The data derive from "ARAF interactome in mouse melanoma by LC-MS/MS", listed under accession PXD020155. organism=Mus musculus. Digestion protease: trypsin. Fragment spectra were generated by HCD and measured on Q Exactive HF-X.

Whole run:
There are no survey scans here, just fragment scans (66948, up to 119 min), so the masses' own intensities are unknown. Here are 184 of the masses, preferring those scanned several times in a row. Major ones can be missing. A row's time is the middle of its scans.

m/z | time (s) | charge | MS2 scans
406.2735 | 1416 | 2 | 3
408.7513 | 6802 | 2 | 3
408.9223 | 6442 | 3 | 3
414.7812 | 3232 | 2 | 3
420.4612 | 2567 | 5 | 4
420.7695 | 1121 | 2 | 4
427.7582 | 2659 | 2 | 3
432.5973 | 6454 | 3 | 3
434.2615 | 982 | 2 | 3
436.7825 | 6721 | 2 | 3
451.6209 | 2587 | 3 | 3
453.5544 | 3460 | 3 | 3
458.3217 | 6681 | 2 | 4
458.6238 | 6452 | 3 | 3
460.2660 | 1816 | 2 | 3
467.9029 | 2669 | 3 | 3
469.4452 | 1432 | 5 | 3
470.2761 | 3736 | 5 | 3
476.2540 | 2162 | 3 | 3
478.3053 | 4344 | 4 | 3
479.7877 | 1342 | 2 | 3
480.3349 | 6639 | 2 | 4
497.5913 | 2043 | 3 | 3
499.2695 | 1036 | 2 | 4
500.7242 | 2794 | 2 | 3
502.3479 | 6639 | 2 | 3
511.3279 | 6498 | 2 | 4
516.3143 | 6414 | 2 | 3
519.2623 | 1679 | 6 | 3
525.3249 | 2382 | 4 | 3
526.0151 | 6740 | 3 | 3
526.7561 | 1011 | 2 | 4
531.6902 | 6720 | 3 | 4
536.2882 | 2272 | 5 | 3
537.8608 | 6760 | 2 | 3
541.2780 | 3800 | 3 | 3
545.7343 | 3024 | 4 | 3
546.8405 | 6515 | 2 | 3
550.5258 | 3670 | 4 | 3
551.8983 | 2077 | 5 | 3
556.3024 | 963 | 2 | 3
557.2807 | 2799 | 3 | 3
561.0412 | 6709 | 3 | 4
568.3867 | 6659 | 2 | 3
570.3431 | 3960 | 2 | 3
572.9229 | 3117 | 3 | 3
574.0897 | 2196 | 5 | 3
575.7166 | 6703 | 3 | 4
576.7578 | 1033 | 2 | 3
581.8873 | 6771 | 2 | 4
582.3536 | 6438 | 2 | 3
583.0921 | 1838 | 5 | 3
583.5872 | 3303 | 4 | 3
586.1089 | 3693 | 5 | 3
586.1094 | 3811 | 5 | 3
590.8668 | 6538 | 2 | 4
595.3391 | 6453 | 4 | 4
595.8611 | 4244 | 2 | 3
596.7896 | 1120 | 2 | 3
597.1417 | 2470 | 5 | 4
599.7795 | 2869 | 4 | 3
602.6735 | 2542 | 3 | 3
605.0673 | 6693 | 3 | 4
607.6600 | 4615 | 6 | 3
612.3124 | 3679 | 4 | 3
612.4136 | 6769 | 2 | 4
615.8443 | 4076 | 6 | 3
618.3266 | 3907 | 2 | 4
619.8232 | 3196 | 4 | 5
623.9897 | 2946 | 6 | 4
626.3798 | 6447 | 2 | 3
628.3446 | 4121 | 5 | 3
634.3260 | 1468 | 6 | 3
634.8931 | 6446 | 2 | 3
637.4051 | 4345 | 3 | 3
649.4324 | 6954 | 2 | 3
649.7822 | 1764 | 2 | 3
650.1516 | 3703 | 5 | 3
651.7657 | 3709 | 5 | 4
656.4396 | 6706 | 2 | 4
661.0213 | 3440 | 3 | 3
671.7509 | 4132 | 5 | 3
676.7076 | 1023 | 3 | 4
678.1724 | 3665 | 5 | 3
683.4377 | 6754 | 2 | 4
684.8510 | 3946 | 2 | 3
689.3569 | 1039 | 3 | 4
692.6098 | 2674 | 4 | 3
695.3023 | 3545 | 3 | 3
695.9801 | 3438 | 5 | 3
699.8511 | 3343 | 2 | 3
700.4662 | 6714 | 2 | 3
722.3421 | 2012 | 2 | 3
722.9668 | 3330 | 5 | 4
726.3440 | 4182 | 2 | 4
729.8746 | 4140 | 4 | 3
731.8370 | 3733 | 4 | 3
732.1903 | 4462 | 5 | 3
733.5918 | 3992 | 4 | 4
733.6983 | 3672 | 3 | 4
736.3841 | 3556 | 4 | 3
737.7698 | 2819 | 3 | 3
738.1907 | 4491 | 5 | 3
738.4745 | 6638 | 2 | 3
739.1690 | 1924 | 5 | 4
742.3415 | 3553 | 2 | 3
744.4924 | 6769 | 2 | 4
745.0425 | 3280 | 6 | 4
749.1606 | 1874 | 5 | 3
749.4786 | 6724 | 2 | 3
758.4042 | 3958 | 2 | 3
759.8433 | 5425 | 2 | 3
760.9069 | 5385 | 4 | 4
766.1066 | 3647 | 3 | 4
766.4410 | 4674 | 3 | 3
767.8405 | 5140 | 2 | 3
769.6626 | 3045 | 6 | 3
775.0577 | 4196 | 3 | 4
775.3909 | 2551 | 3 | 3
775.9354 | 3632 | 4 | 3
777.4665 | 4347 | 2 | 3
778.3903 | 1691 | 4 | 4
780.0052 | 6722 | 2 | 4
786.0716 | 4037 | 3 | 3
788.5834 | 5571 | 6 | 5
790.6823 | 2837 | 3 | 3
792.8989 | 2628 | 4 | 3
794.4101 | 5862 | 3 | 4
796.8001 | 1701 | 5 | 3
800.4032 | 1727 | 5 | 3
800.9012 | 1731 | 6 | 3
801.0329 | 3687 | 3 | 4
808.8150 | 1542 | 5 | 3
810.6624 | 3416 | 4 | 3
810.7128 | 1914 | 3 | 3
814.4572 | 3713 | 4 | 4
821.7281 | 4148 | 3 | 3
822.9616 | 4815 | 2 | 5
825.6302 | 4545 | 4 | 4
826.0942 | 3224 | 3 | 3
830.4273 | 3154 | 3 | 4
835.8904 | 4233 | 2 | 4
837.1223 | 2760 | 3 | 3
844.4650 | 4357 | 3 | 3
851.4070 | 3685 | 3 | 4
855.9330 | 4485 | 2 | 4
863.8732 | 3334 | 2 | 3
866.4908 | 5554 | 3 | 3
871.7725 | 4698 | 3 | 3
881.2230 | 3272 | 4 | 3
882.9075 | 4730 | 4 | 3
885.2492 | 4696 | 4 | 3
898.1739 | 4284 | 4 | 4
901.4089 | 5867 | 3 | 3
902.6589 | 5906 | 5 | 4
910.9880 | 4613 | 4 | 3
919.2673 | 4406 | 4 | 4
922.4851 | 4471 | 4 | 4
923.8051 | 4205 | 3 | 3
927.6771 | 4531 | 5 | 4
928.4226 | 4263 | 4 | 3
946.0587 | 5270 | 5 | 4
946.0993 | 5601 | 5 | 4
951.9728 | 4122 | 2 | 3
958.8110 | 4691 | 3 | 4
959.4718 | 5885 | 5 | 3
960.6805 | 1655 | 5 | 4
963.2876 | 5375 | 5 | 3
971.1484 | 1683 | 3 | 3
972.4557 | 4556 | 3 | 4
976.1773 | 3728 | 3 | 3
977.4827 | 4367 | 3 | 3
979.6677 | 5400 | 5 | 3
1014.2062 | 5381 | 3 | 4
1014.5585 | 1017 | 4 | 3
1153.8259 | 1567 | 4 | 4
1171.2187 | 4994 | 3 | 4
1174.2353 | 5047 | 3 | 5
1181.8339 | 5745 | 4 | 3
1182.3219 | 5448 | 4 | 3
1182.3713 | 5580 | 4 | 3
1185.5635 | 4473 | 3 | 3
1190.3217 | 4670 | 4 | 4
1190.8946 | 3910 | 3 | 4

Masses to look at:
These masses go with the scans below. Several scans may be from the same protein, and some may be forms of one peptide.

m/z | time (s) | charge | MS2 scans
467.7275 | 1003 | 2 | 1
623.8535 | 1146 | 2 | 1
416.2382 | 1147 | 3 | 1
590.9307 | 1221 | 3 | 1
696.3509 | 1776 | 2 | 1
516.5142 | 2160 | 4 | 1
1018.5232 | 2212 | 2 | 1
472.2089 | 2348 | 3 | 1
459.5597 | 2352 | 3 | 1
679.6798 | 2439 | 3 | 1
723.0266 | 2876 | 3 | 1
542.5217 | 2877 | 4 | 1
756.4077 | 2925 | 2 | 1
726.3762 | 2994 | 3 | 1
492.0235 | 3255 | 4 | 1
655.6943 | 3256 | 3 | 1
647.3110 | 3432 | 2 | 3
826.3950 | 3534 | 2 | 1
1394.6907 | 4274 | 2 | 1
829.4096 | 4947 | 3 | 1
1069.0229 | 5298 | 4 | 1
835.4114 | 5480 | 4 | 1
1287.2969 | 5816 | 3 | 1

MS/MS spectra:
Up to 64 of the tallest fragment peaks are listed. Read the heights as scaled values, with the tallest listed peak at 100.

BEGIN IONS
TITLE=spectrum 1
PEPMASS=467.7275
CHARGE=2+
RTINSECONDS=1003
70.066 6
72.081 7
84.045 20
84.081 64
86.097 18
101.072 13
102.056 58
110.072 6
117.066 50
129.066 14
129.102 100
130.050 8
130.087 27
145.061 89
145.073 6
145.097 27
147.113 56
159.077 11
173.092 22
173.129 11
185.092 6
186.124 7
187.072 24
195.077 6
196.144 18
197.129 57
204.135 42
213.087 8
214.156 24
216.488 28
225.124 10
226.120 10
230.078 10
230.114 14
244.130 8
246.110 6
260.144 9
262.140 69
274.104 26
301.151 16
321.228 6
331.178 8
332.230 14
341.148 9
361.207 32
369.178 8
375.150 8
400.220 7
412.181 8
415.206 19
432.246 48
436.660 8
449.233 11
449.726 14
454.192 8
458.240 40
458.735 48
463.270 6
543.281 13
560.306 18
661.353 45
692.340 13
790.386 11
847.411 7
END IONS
Matches:
- SGETQAVDK [high]
From: FMR1-interacting protein NUFIP2 (Nufip2, Q5F2E7)
Peak annotations:
147.113  y1
262.140  y2
361.207  y3
432.246  y4
560.306  y5
661.353  y6
331.178  y6 2+
790.386  y7
847.411  y8
145.061  b2
274.104  b3
375.150  b4
129.102  y1-H2O
130.087  y1-NH3
244.130  y2-H2O
543.281  y5-NH3
415.206  y8-H2O 2+
117.066  a2
246.110  a3
301.151  int(TQA)
400.220  int(TQAV)
72.081  imm V
84.045  imm E-H2O
84.081  imm K-NH3
101.072  imm Q
102.056  imm E

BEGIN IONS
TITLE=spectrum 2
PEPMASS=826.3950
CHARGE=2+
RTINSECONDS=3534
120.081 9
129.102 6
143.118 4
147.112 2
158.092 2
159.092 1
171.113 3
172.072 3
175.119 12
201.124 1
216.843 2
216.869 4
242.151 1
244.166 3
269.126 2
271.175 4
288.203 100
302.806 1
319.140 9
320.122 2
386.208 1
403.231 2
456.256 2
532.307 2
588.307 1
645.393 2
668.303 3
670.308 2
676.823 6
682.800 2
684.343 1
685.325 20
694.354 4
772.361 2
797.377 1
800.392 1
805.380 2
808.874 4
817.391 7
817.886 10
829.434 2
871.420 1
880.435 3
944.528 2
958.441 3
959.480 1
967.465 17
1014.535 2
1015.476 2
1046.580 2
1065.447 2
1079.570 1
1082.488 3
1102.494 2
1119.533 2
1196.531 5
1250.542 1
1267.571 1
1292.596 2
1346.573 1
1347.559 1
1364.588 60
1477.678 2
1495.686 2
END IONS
Matches:
- GLERNDSWGSFDLR [high]
From: FMR1-interacting protein NUFIP2 (Nufip2, Q5F2E7)
Peak annotations:
175.119  y1
288.203  y2
403.231  y3
694.354  y6
880.435  y7
967.465  y8
1082.488  y9
1196.531  y10
676.823  y11 2+
171.113  b2
456.256  b4
685.325  b6
772.361  b7
958.441  b8
1102.494  b10
1364.588  b12
682.800  b12 2+
1477.678  b13
158.092  y1-NH3
271.175  y2-NH3
386.208  y3-NH3
668.303  b6-NH3
1346.573  b12-H2O
1347.559  b12-NH3
143.118  a2
817.391  prec-H2O 2+
817.886  prec-NH3 2+
120.081  imm F
159.092  imm W

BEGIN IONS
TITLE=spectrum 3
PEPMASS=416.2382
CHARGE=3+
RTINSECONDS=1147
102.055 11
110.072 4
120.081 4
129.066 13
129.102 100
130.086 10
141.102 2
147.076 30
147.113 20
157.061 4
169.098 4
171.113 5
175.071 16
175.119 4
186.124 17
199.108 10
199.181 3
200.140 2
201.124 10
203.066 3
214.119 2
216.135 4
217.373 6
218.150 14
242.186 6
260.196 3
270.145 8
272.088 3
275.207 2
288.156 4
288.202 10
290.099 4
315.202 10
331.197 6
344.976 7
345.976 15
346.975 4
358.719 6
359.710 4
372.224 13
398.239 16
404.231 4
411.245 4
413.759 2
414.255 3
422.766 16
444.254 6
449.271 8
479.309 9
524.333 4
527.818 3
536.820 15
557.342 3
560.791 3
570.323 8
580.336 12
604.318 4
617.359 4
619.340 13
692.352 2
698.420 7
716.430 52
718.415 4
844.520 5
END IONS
Matches:
- SSDIKPGLSSKK [high]
From: FMR1-interacting protein NUFIP2 (Nufip2, Q5F2E7)
Peak annotations:
147.113  y1
275.207  y2
449.271  y4
716.430  y7
358.719  y7 2+
844.520  y8
422.766  y8 2+
479.309  y9 2+
536.820  y10 2+
580.336  y11 2+
175.071  b2
290.099  b3
129.102  y1-H2O
130.086  y1-NH3
216.135  y4-H2O 2+
698.420  y7-H2O
413.759  y8-H2O 2+
414.255  y8-NH3 2+
527.818  y10-H2O 2+
157.061  b2-H2O
272.088  b3-H2O
147.076  a2
270.145  int(LSS-H2O)
288.156  int(LSS)
570.323  int(PGLSSK)

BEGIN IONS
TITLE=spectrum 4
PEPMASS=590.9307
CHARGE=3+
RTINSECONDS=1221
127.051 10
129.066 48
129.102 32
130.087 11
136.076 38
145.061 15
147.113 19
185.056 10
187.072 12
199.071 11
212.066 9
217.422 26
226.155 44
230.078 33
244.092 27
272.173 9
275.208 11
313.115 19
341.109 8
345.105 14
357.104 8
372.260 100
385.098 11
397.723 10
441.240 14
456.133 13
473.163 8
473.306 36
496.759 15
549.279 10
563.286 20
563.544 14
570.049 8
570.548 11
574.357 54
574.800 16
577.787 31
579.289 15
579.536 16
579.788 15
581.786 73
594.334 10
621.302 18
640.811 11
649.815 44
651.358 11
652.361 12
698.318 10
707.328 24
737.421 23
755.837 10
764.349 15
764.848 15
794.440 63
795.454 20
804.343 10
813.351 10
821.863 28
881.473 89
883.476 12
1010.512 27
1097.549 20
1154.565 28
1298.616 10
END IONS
Matches:
- GADNDGSGSESGYTTPKK [high]
From: FMR1-interacting protein NUFIP2 (Nufip2, Q5F2E7)
Peak annotations:
147.113  y1
275.208  y2
372.260  y3
473.306  y4
574.357  y5
737.421  y6
794.440  y7
397.723  y7 2+
881.473  y8
441.240  y8 2+
1010.512  y9
1097.549  y10
549.279  y10 2+
1154.565  y11
577.787  y11 2+
621.302  y12 2+
1298.616  y13
649.815  y13 2+
707.328  y14 2+
764.349  y15 2+
821.863  y16 2+
129.066  b2
244.092  b3
473.163  b5
129.102  y1-H2O
130.087  y1-NH3
496.759  y9-H2O 2+
640.811  y13-H2O 2+
698.318  y14-H2O 2+
755.837  y15-NH3 2+
813.351  y16-NH3 2+
341.109  b4-NH3
456.133  b5-NH3
127.051  int(GS-H2O)
145.061  int(GS)
187.072  int(AD)
226.155  int(PK)
230.078  int(DN)
345.105  int(DND)
136.076  imm Y
764.848  y15 2+ isotope

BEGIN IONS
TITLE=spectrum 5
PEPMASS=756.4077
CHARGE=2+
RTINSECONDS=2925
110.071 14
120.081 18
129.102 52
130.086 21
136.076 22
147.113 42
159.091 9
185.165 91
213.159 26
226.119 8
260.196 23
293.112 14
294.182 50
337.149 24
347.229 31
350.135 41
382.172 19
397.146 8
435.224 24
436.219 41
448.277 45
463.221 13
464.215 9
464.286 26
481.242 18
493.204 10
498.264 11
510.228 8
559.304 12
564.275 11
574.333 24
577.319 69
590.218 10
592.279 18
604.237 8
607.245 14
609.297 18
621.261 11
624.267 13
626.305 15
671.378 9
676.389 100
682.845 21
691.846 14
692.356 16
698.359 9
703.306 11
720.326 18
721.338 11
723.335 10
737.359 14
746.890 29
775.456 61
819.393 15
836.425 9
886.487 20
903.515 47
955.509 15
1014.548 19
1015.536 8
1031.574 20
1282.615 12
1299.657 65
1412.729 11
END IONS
Matches:
- VLN(-nh3)GNQQVVETSLK [very low]
- VLNGN(-nh3)QQVVETSLK [very low]
From: FMR1-interacting protein NUFIP2 (Nufip2, Q5F2E7), if the peptide is right
Peak annotations under the best match:
147.113  y1
260.196  y2
347.229  y3
448.277  y4
577.319  y5
676.389  y6
775.456  y7
903.515  y8
1031.574  y9
1299.657  y12
1412.729  y13
213.159  b2
481.242  b5
609.297  b6
737.359  b7
836.425  b8
129.102  y1-H2O
130.086  y1-NH3
559.304  y5-H2O
886.487  y8-NH3
1014.548  y9-NH3
1282.615  y12-NH3
698.359  y13-NH3 2+
464.215  b5-NH3
592.279  b6-NH3
720.326  b7-NH3
819.393  b8-NH3
185.165  a2
382.172  int(LN(-nh3)GN)
397.146  int(N(-nh3)GNQ)

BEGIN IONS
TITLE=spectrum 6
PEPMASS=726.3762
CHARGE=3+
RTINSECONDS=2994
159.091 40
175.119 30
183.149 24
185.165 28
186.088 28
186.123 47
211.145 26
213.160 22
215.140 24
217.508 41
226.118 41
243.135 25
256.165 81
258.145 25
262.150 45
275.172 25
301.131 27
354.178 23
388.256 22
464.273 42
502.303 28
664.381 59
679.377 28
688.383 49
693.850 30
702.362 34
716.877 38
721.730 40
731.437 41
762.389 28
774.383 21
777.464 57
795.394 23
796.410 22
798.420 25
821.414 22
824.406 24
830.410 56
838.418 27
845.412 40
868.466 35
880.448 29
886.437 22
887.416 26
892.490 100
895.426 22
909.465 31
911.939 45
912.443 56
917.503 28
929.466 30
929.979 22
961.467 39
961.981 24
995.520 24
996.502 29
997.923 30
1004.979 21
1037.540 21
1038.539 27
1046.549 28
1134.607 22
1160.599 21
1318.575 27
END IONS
Matches:
- AAIVYHTKEM(ox)ESIWNLQK [fairly high]
From: FMR1-interacting protein NUFIP2 (Nufip2, Q5F2E7)
Peak annotations:
275.172  y2
388.256  y3
502.303  y4
688.383  y5
830.410  y13 2+
911.939  y14 2+
961.467  y15 2+
256.165  b3
1160.599  b10
838.418  b14 2+
895.426  b15 2+
258.145  y2-NH3
243.135  y4-NH3 2+
702.362  y11-H2O 2+
821.414  y13-H2O 2+
995.520  b9-H2O
996.502  b9-NH3
886.437  b15-H2O 2+
159.091  imm W
912.443  y14 2+ isotope

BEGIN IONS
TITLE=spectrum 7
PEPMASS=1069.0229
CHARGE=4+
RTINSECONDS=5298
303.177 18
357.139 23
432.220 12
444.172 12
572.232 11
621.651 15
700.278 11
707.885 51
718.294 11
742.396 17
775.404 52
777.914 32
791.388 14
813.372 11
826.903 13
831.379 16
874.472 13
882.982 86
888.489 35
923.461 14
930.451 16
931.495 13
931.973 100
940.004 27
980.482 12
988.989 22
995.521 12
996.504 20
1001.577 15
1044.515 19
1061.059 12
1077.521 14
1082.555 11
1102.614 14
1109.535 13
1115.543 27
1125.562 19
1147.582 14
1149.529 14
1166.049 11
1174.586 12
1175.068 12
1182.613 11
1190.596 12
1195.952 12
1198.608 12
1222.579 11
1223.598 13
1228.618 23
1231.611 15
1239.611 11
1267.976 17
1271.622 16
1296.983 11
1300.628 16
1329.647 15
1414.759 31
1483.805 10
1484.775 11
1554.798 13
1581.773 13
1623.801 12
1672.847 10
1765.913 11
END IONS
Matches:
- ADTSSQGALVFLSKDYEIENQNPLAS(ph)PTNTLLGSAKEQR [high]
From: FMR1-interacting protein NUFIP2 (Nufip2, Q5F2E7)
Peak annotations:
303.177  y2
432.220  y3
775.404  y7
888.489  y8
1001.577  y9
1102.614  y10
1414.759  y13
707.885  y13 2+
1581.773  y14
791.388  y14 2+
826.903  y15 2+
1765.913  y16
931.973  y17 2+
621.651  y17 3+
988.989  y18 2+
1174.586  y21 2+
1228.618  y33 3+
718.294  b8
831.379  b9
930.451  b10
1077.521  b11
1190.596  b12
1483.805  y14-H3PO4
742.396  y14-H3PO4 2+
1554.798  y15-H3PO4
777.914  y15-H3PO4 2+
882.982  y17-H3PO4 2+
923.461  y17-NH3 2+
940.004  y18-H3PO4 2+
980.482  y18-NH3 2+
1061.059  y20-H3PO4 2+
1125.562  y21-H3PO4 2+
1166.049  y21-NH3 2+
1222.579  y22-NH3 2+
1672.847  y30-H3PO4 2+
357.139  b4-H2O
444.172  b5-H2O
572.232  b6-H2O
700.278  b8-H2O
813.372  b9-H2O
1044.515  prec-H3PO4 4+

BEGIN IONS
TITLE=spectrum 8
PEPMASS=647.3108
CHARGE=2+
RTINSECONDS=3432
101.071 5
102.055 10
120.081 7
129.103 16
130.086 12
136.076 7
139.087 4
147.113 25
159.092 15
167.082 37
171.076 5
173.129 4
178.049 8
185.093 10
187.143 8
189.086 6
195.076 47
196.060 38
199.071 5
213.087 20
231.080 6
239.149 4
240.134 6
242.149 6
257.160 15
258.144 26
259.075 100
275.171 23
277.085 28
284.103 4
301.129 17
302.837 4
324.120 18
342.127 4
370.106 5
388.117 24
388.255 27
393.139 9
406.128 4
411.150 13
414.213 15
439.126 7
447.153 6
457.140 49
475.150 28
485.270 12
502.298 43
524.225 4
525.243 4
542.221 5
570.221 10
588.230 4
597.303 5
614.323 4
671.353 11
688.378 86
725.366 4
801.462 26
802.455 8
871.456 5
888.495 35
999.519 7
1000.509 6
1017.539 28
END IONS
Relative to scan 6, this peptide measures about 883.50 Da lighter. Recurring here: scan 6's y2, y3, y4 and y5.
Matches:
- EM(ox)ESIWNLQK [high]
From: FMR1-interacting protein NUFIP2 (Nufip2, Q5F2E7)
Peak annotations:
147.113  y1
275.171  y2
388.255  y3
502.298  y4
688.378  y5
801.462  y6
888.495  y7
1017.539  y8
277.085  b2
406.128  b3
129.103  y1-H2O
130.086  y1-NH3
257.160  y2-H2O
258.144  y2-NH3
485.270  y4-NH3
671.353  y5-NH3
999.519  y8-H2O
1000.509  y8-NH3
213.087  b2-CH4SO
259.075  b2-H2O
342.127  b3-CH4SO
388.117  b3-H2O
475.150  b4-H2O
588.230  b5-H2O
102.055  a1
242.149  int(LQ)
301.129  int(WN)
414.213  int(IWN)
101.071  imm Q
159.092  imm W

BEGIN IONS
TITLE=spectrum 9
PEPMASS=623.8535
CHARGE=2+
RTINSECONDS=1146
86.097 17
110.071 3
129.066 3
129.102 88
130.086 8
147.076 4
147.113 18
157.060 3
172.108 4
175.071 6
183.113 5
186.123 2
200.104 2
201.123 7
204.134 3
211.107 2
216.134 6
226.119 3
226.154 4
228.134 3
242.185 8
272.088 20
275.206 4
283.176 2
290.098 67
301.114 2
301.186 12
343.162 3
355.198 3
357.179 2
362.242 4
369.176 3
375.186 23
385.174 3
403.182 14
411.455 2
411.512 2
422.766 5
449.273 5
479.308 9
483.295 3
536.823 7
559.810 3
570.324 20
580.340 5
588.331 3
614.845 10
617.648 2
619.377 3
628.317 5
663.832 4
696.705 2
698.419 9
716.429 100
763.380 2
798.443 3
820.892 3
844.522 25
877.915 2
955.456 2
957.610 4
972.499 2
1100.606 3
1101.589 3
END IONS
The same neutral mass as scan 3, in a different charge state and at about the same time. The peaks in common include that scan's y2, y4, y7, y8, y8 2+, y9 2+, y10 2+ and y11 2+.
Matches:
- SSDIKPGLSSKK [high]
From: FMR1-interacting protein NUFIP2 (Nufip2, Q5F2E7)
Peak annotations:
147.113  y1
275.206  y2
362.242  y3
449.273  y4
619.377  y6
716.429  y7
844.522  y8
422.766  y8 2+
957.610  y9
479.308  y9 2+
536.823  y10 2+
580.340  y11 2+
175.071  b2
290.098  b3
403.182  b4
798.443  b8
972.499  b10
1100.606  b11
129.102  y1-H2O
130.086  y1-NH3
301.186  y6-H2O 2+
698.419  y7-H2O
157.060  b2-H2O
272.088  b3-H2O
385.174  b4-H2O
147.076  a2
375.186  a4
614.845  prec-H2O 2+
183.113  int(LS-H2O)
201.123  int(LS)
216.134  int(SK)
226.154  int(KP)
242.185  int(IK)
283.176  int(KPG)
355.198  int(PGLS)
570.324  int(PGLSSK)
86.097  imm L/I

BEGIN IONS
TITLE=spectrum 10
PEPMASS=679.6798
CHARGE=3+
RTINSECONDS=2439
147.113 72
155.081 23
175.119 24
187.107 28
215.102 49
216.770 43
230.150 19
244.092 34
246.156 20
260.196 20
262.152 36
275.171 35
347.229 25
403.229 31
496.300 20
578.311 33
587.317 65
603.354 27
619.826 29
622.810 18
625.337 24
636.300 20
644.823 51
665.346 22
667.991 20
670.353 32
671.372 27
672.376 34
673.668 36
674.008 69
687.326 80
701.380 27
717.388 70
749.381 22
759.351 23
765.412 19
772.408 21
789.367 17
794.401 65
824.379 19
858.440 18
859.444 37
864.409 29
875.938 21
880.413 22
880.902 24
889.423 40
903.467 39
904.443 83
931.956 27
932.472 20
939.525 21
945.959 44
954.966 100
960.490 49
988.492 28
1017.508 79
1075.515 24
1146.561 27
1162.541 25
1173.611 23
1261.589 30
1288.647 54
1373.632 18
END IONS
Matches:
- KTGYGEIN(deam)GNAGEREISLK [high]
From: FMR1-interacting protein NUFIP2 (Nufip2, Q5F2E7)
Peak annotations:
147.113  y1
260.196  y2
347.229  y3
1173.611  y11
587.317  y11 2+
1288.647  y12
644.823  y12 2+
701.380  y13 2+
794.401  y15 2+
875.938  y16 2+
904.443  y17 2+
954.966  y18 2+
230.150  b2
636.300  b6
749.381  b7
864.409  b8
789.367  b15 2+
889.423  b17 2+
945.959  b18 2+
578.311  y11-H2O 2+
880.413  b17-H2O 2+
880.902  b17-NH3 2+
673.668  prec-H2O 3+
674.008  prec-NH3 3+

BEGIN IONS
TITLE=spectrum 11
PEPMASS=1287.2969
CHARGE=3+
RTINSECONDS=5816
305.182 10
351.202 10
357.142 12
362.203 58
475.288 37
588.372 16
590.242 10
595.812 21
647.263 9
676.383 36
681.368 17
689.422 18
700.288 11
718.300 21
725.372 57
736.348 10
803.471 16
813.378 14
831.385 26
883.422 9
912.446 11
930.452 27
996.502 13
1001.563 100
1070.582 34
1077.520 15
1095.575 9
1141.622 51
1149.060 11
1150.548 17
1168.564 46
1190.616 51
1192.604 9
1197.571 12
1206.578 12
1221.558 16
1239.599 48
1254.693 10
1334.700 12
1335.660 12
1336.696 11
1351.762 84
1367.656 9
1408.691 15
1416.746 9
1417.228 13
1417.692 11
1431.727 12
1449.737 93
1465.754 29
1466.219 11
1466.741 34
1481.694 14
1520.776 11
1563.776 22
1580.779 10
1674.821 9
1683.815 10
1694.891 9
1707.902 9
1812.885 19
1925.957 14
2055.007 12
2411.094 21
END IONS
Compared with scan 7, the neutral mass is about 413.19 Da lighter. The peaks in common include that scan's b8, b9, b10, b11 and b12. Shifted by that mass: scan 7's y7 to 362.203 (y4 here), y8 to 475.288 (y5 here), y9 to 588.372 (y6 here), y10 to 689.422 (y7 here), y13 to 1001.563 (y10 here).
Matches:
- ADTSSQGALVFLSKDYEIENQNPLAS(ph)PTNTLLGSAK [high]
From: FMR1-interacting protein NUFIP2 (Nufip2, Q5F2E7)
Peak annotations:
305.182  y3
362.203  y4
475.288  y5
588.372  y6
689.422  y7
803.471  y8
1001.563  y10
1168.564  y11
1239.599  y12
1449.737  y14
725.372  y14 2+
1563.776  y15
590.242  b6
647.263  b7
718.300  b8
831.385  b9
930.452  b10
1077.520  b11
1190.616  b12
1520.776  b15
1683.815  b16
1812.885  b17
1925.957  b18
2055.007  b19
1149.060  b21 2+
1070.582  y11-H3PO4
1150.548  y11-H2O
1141.622  y12-H3PO4
1254.693  y13-H3PO4
1351.762  y14-H3PO4
1431.727  y14-H2O
676.383  y14-H3PO4 2+
1674.821  y16-NH3
1707.902  y17-H3PO4
1416.746  y26-H3PO4 2+
357.142  b4-H2O
700.288  b8-H2O
813.378  b9-H2O
912.446  b10-H2O
1197.571  b22-NH3 2+

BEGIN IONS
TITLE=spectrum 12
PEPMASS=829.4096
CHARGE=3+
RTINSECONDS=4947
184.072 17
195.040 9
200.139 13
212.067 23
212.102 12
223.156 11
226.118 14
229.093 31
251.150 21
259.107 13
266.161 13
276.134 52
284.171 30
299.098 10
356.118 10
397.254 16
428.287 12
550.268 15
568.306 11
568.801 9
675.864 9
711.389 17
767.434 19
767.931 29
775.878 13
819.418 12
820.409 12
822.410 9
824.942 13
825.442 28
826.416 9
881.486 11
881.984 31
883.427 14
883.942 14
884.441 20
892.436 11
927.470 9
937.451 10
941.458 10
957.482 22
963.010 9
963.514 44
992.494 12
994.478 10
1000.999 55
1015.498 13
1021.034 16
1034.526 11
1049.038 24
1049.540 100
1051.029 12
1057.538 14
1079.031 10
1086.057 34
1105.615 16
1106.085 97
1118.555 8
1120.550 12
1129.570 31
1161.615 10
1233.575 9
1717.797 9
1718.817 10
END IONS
Matches:
- NNSGLSFEELYRNAYTMVLHK [fairly high]
From: Cullin-3 (Cul3, Q9JLV5)
Peak annotations:
284.171  y2
397.254  y3
819.418  y13 2+
883.942  y14 2+
957.482  y15 2+
1000.999  y16 2+
1057.538  y17 2+
1086.057  y18 2+
1129.570  y19 2+
229.093  b2
266.161  y2-H2O
711.389  y6-NH3
992.494  y16-NH3 2+
1049.038  y17-NH3 2+
1120.550  y19-H2O 2+
212.067  b2-NH3
299.098  b3-NH3
356.118  b4-NH3
884.441  y14 2+ isotope

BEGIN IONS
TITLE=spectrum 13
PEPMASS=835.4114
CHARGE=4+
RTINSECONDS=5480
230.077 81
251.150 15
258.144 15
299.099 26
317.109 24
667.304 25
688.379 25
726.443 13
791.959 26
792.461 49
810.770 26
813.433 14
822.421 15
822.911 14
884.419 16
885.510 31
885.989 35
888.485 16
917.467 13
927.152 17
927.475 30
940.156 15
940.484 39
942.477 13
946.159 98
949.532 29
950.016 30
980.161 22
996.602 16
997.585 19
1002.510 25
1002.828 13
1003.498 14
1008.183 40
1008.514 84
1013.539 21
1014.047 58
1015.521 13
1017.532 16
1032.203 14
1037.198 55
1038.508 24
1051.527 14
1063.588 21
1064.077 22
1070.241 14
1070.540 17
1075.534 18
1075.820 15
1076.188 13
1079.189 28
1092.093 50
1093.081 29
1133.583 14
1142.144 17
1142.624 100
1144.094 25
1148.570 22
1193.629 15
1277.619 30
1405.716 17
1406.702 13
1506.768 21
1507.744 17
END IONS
Against scan 8, the neutral mass is about 2045.01 Da heavier. The peaks in common include scan 8's y5, y7 and y8.
Matches:
- NDSWGSFDLRAAIVYHTKEMESIWNLQK [high]
From: FMR1-interacting protein NUFIP2 (Nufip2, Q5F2E7)
Peak annotations:
688.379  y5
888.485  y7
1017.532  y8
1148.570  y9
1277.619  y10
1405.716  y11
1506.768  y12
822.421  y13 2+
810.770  y20 3+
927.152  y23 3+
946.159  y24 3+
1008.183  y25 3+
1037.198  y26 3+
1075.534  y27 3+
230.077  b2
317.109  b3
884.419  b23 3+
258.144  y2-NH3
299.099  b3-H2O
1008.514  y25 3+ isotope

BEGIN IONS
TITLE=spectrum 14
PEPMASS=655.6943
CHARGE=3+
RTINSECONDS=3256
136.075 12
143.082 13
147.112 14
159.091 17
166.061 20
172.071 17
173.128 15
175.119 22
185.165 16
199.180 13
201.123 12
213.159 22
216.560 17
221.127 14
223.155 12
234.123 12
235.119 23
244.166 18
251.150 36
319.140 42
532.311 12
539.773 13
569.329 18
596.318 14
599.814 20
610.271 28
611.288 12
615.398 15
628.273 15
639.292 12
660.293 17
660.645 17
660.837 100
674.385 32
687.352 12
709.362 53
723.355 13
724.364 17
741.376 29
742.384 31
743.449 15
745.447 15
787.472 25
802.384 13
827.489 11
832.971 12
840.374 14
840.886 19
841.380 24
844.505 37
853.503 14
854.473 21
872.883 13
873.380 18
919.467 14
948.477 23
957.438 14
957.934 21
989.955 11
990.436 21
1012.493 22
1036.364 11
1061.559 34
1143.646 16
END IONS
Matches:
- MQHNVLVAEVTQQLKAR [fairly high]
From: Cullin-3 (Cul3, Q9JLV5)
Peak annotations:
175.119  y1
615.398  y5
743.449  y6
844.505  y7
1143.646  y10
853.503  y15 2+
569.329  y15 3+
610.271  b5
723.355  b6
827.489  y7-NH3

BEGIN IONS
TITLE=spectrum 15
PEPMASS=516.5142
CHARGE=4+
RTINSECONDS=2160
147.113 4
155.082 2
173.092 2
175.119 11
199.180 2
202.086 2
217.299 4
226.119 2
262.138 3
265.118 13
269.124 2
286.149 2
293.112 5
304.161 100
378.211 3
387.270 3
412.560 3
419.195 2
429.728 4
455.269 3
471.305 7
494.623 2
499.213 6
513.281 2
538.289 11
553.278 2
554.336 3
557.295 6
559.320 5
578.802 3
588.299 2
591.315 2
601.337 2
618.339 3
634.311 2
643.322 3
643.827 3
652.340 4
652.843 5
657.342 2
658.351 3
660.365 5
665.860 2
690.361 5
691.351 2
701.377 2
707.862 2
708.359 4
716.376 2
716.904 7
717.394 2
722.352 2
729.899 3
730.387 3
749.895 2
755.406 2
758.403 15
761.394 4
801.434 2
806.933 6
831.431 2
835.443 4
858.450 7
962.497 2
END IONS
Matches:
- YETGPGGTSR(me)GKPAMGDVLR [medium]
From: FMR1-interacting protein NUFIP2 (Nufip2, Q5F2E7), if the peptide is right
Peak annotations:
175.119  y1
387.270  y3
559.320  y5
690.361  y6
761.394  y7
858.450  y8
429.728  y8 2+
701.377  y13 2+
729.899  y14 2+
758.403  y15 2+
806.933  y16 2+
538.289  y16 3+
835.443  y17 2+
557.295  y17 3+
293.112  b2
513.281  y10-H2O 2+
749.895  y15-NH3 2+
265.118  a2
269.124  int(GPGG)

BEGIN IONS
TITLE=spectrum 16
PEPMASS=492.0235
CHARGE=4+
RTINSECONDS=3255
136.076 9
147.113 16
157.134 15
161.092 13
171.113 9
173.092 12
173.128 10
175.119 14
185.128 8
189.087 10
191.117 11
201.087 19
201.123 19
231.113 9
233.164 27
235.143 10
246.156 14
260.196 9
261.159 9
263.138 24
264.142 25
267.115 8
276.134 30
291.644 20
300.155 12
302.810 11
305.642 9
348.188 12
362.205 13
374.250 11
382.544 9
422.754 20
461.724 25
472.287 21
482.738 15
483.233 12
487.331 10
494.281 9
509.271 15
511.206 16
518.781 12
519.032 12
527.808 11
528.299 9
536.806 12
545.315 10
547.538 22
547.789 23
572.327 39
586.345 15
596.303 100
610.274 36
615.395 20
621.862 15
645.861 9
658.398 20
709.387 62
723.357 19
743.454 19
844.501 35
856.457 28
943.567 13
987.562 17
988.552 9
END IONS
Same neutral mass as scan 14, at another charge and at about the same time. The peaks in common include that scan's b5, b6, y1, y5, y6 and y7.
Matches:
- MQHNVLVAEVTQQLKAR [high]
From: Cullin-3 (Cul3, Q9JLV5)
Peak annotations:
175.119  y1
246.156  y2
374.250  y3
487.331  y4
615.395  y5
743.454  y6
844.501  y7
422.754  y7 2+
943.567  y8
472.287  y8 2+
536.806  y9 2+
572.327  y10 2+
621.862  y11 2+
511.206  b4
610.274  b5
305.642  b5 2+
723.357  b6
527.808  y9-H2O 2+
528.299  y9-NH3 2+
300.155  int(VAE)
Further peaks fit a co-eluting peptide: GAFLSFSQK, charge 2, m/z 492.76; its peaks: y1 147.113, b3 276.134, y3 362.205, y4 509.271, y5 596.303, y6 709.387, y7 856.457

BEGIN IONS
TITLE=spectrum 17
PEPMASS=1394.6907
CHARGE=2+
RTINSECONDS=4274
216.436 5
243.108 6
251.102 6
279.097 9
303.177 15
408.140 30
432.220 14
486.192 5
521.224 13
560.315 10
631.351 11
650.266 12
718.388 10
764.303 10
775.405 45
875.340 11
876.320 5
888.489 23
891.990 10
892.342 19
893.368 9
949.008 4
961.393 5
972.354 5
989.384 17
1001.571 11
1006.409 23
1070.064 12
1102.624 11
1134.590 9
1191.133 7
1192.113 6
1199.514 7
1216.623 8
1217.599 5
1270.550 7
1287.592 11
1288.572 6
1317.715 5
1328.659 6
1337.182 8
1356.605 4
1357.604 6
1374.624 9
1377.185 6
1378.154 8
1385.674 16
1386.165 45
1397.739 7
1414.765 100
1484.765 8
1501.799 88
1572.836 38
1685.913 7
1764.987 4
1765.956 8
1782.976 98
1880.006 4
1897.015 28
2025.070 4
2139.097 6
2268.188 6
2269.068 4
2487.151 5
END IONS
Against scan 7, the neutral mass is about 1484.70 Da lighter. Shared peaks include that scan's y2, y3, y7, y8, y9, y10 and y13.
Matches:
- DYEIENQNPLASPTNTLLGSAKEQR [high]
From: FMR1-interacting protein NUFIP2 (Nufip2, Q5F2E7)
Peak annotations:
303.177  y2
432.220  y3
560.315  y4
631.351  y5
718.388  y6
775.405  y7
888.489  y8
1001.571  y9
1102.624  y10
1317.715  y12
1414.765  y13
1501.799  y14
1572.836  y15
1685.913  y16
1782.976  y17
891.990  y17 2+
1897.015  y18
949.008  y18 2+
2025.070  y19
2139.097  y20
1070.064  y20 2+
2268.188  y21
1134.590  y21 2+
1191.133  y22 2+
1337.182  y24 2+
279.097  b2
408.140  b3
521.224  b4
650.266  b5
764.303  b6
1006.409  b8
1287.592  b11
1374.624  b12
1397.739  y13-NH3
1484.765  y14-NH3
1765.956  y17-NH3
1880.006  y18-NH3
1328.659  y24-NH3 2+
875.340  b7-NH3
989.384  b8-NH3
1199.514  b10-NH3
1270.550  b11-NH3
1356.605  b12-H2O
1357.604  b12-NH3
251.102  a2
1385.674  prec-H2O 2+
1386.165  prec-NH3 2+
243.108  int(NQ)
486.192  int(ENQN)

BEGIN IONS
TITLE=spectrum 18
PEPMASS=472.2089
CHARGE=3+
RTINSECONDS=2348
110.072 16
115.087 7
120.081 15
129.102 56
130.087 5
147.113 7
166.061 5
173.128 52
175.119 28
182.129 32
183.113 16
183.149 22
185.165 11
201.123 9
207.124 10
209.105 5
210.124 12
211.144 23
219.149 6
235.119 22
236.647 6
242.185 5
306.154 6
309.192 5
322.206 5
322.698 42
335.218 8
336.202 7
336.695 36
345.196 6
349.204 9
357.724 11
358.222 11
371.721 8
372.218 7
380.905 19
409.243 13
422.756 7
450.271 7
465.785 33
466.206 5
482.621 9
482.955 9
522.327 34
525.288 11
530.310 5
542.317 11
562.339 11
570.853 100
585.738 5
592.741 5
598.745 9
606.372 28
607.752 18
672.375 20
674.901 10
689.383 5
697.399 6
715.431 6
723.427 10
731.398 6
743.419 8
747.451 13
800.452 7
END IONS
Matches: no reliable match

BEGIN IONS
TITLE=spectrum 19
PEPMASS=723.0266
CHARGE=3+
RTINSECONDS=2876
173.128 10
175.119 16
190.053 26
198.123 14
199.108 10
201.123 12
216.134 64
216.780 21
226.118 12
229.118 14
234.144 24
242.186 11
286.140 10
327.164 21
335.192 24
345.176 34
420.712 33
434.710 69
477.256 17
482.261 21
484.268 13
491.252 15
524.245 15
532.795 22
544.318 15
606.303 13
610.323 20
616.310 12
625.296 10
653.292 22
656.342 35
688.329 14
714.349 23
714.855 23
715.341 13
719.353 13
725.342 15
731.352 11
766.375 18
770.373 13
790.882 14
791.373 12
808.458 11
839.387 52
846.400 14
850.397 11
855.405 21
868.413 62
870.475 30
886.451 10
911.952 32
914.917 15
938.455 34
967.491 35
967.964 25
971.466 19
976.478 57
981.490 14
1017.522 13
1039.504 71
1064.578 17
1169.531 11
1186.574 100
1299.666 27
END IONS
Matches:
- SKEIESGHIFTVNDQFTSK [high]
From: Cullin-3 (Cul3, Q9JLV5)
Peak annotations:
234.144  y2
335.192  y3
482.261  y4
610.323  y5
725.342  y6
839.387  y7
938.455  y8
1039.504  y9
1186.574  y10
1299.666  y11
790.882  y14 2+
855.405  y15 2+
911.952  y16 2+
976.478  y17 2+
216.134  b2
345.176  b3
731.352  b7
868.413  b8
434.710  b8 2+
981.490  b9
491.252  b9 2+
846.400  y15-H2O 2+
967.964  y17-NH3 2+
198.123  b2-H2O
199.108  b2-NH3
327.164  b3-H2O
850.397  b8-H2O
606.303  b11-H2O 2+
770.373  b14-H2O 2+
173.128  int(TV-CO)
201.123  int(TV)

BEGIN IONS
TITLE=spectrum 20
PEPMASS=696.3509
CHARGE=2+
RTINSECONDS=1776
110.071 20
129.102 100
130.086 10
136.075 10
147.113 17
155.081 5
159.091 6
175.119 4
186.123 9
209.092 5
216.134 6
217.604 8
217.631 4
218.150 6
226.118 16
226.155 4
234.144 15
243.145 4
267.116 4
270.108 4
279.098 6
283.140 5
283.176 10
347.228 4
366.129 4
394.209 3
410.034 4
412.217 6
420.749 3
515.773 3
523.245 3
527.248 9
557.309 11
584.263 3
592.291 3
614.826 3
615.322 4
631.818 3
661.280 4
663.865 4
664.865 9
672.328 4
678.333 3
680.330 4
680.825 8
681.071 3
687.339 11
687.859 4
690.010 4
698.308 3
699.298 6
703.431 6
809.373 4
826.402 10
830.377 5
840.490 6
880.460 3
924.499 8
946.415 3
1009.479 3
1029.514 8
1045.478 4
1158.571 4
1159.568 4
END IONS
Matches:
- YDSWHKEVLSK [high]
From: Cytoplasmic dynein 1 heavy chain 1 (Dync1h1, Q9JHU4)
Peak annotations:
147.113  y1
234.144  y2
347.228  y3
703.431  y6
840.490  y7
420.749  y7 2+
557.309  y9 2+
614.826  y10 2+
279.098  b2
366.129  b3
946.415  b7
1045.478  b8
523.245  b8 2+
1158.571  b9
129.102  y1-H2O
130.086  y1-NH3
216.134  y2-H2O
687.339  prec-H2O 2+
110.071  imm H
136.075  imm Y
159.091  imm W
615.322  y10 2+ isotope
1159.568  b9 isotope

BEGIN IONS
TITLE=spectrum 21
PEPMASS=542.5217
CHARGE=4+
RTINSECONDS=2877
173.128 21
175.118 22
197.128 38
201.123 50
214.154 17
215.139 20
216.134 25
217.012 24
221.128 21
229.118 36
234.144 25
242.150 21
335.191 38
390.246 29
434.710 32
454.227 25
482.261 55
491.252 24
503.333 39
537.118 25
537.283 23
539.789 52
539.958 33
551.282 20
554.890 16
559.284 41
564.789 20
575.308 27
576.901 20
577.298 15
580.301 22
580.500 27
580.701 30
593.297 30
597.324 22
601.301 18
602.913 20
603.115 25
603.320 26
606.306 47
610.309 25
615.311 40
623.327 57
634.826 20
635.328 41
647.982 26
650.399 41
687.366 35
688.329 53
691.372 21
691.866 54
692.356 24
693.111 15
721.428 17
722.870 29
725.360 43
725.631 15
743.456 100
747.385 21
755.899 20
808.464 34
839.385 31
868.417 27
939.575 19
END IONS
The same neutral mass as scan 19, in a different charge state and at about the same time. The peaks in common include scan 19's b8, b8 2+, b9 2+, y2, y3, y4, y5 and y7.
Matches:
- SKEIESGHIFTVNDQFTSK [high]
From: Cullin-3 (Cul3, Q9JLV5)
Peak annotations:
234.144  y2
335.191  y3
482.261  y4
610.309  y5
839.385  y7
216.134  b2
868.417  b8
434.710  b8 2+
491.252  b9 2+
564.789  b10 2+
615.311  b11 2+
593.297  y5-NH3
606.306  b11-H2O 2+

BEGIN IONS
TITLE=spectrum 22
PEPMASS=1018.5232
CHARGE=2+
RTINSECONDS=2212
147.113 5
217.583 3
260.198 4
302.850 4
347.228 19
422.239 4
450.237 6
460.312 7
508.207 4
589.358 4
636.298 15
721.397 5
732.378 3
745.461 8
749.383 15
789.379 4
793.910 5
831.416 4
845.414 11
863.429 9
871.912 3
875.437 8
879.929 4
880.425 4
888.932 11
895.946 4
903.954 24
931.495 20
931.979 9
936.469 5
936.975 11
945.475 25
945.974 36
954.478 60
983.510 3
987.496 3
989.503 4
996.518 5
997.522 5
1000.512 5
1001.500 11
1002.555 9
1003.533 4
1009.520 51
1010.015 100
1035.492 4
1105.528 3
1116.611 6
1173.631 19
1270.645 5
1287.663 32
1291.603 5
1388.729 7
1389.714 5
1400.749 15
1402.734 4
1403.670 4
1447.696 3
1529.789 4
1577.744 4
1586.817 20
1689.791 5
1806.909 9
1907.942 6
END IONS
Against scan 10, this peptide measures about 0.99 Da lighter. The peaks in common include that scan's b6, b7, y1, y2, y3 and y11. Shifted by that mass, divided by the ion's charge: scan 10's b8 to 863.429, b17 2+ to 888.932, b18 2+ to 945.475, y12 to 1287.663, y15 2+ to 793.910.
Matches:
- KTGYGEINGNAGEREISLK [high]
From: FMR1-interacting protein NUFIP2 (Nufip2, Q5F2E7)
Peak annotations:
147.113  y1
260.198  y2
347.228  y3
460.312  y4
589.358  y5
745.461  y6
1002.555  y9
1116.611  y10
1173.631  y11
1287.663  y12
1400.749  y13
1529.789  y14
1586.817  y15
793.910  y15 2+
875.437  y16 2+
1806.909  y17
903.954  y17 2+
1907.942  y18
954.478  y18 2+
450.237  b4
636.298  b6
749.383  b7
863.429  b8
1105.528  b11
1291.603  b13
1447.696  b14
1689.791  b16
845.414  b16 2+
888.932  b17 2+
945.475  b18 2+
1270.645  y12-NH3
945.974  y18-NH3 2+
879.929  b17-H2O 2+
880.425  b17-NH3 2+
936.469  b18-H2O 2+
936.975  b18-NH3 2+
422.239  a4
1009.520  prec-H2O 2+
1010.015  prec-NH3 2+

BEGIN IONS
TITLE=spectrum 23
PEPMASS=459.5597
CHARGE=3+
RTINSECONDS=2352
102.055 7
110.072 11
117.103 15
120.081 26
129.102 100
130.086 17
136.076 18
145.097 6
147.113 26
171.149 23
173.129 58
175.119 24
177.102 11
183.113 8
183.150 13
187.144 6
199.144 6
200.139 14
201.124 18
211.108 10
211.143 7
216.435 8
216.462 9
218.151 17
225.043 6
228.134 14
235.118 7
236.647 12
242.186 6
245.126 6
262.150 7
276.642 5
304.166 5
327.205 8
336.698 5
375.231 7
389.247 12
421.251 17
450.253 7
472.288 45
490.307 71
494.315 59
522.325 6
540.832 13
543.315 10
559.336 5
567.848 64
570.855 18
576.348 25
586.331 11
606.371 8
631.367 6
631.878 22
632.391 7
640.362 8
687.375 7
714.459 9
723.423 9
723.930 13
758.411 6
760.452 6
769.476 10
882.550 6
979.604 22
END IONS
Matches:
- SLSSDEATNPISR [high]
From: FMR1-interacting protein NUFIP2 (Nufip2, Q5F2E7)
Peak annotations:
175.119  y1
262.150  y2
375.231  y3
472.288  y4
236.647  y4 2+
586.331  y5
687.375  y6
758.411  y7
201.124  b2
245.126  y2-NH3
228.134  y4-NH3 2+
183.113  b2-H2O
173.129  a2
102.055  imm E

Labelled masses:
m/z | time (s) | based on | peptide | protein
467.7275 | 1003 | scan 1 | SGETQAVDK | Nufip2
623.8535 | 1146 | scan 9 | SSDIKPGLSSKK | Nufip2
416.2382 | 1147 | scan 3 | SSDIKPGLSSKK | Nufip2
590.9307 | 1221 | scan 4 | GADNDGSGSESGYTTPKK | Nufip2
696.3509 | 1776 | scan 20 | YDSWHKEVLSK | Dync1h1
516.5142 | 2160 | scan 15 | YETGPGGTSR(me)GKPAMGDVLR (uncertain) | Nufip2, if the peptide is right
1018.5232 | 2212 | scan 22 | KTGYGEINGNAGEREISLK | Nufip2
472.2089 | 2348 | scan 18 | not assigned | -
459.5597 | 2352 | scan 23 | SLSSDEATNPISR | Nufip2
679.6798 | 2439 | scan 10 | KTGYGEIN(deam)GNAGEREISLK | Nufip2
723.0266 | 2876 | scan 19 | SKEIESGHIFTVNDQFTSK | Cul3
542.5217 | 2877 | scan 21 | SKEIESGHIFTVNDQFTSK | Cul3
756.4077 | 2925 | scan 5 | VLN(-nh3)GNQQVVETSLK (only a guess) | Nufip2, if the peptide is right
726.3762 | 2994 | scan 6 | AAIVYHTKEM(ox)ESIWNLQK | Nufip2
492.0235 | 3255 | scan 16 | MQHNVLVAEVTQQLKAR | Cul3
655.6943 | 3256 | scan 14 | MQHNVLVAEVTQQLKAR | Cul3
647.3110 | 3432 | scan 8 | EM(ox)ESIWNLQK | Nufip2
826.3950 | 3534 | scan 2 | GLERNDSWGSFDLR | Nufip2
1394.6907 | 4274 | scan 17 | DYEIENQNPLASPTNTLLGSAKEQR | Nufip2
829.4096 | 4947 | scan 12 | NNSGLSFEELYRNAYTMVLHK | Cul3
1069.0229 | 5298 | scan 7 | ADTSSQGALVFLSKDYEIENQNPLAS(ph)PTNTLLGSAKEQR | Nufip2
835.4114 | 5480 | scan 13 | NDSWGSFDLRAAIVYHTKEMESIWNLQK | Nufip2
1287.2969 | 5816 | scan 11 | ADTSSQGALVFLSKDYEIENQNPLAS(ph)PTNTLLGSAK | Nufip2

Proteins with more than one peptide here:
- Scans 1, 2, 3, 4, 6, 7, 8, 9, 10, 11, 13, 17, 22 and 23: 12 peptides of FMR1-interacting protein NUFIP2 (Nufip2, Q5F2E7). These scans cover residues 92-123, 173-181, 207-224, 303-314, 601-639 and 643-674 of its 692 residues. Scans 5 and 15 may belong here too.
- Scans 12, 14, 16, 19 and 21: 3 peptides of Cullin-3 (Cul3, Q9JLV5). These scans cover residues 48-68, 650-668 and 717-733 of its 768 residues.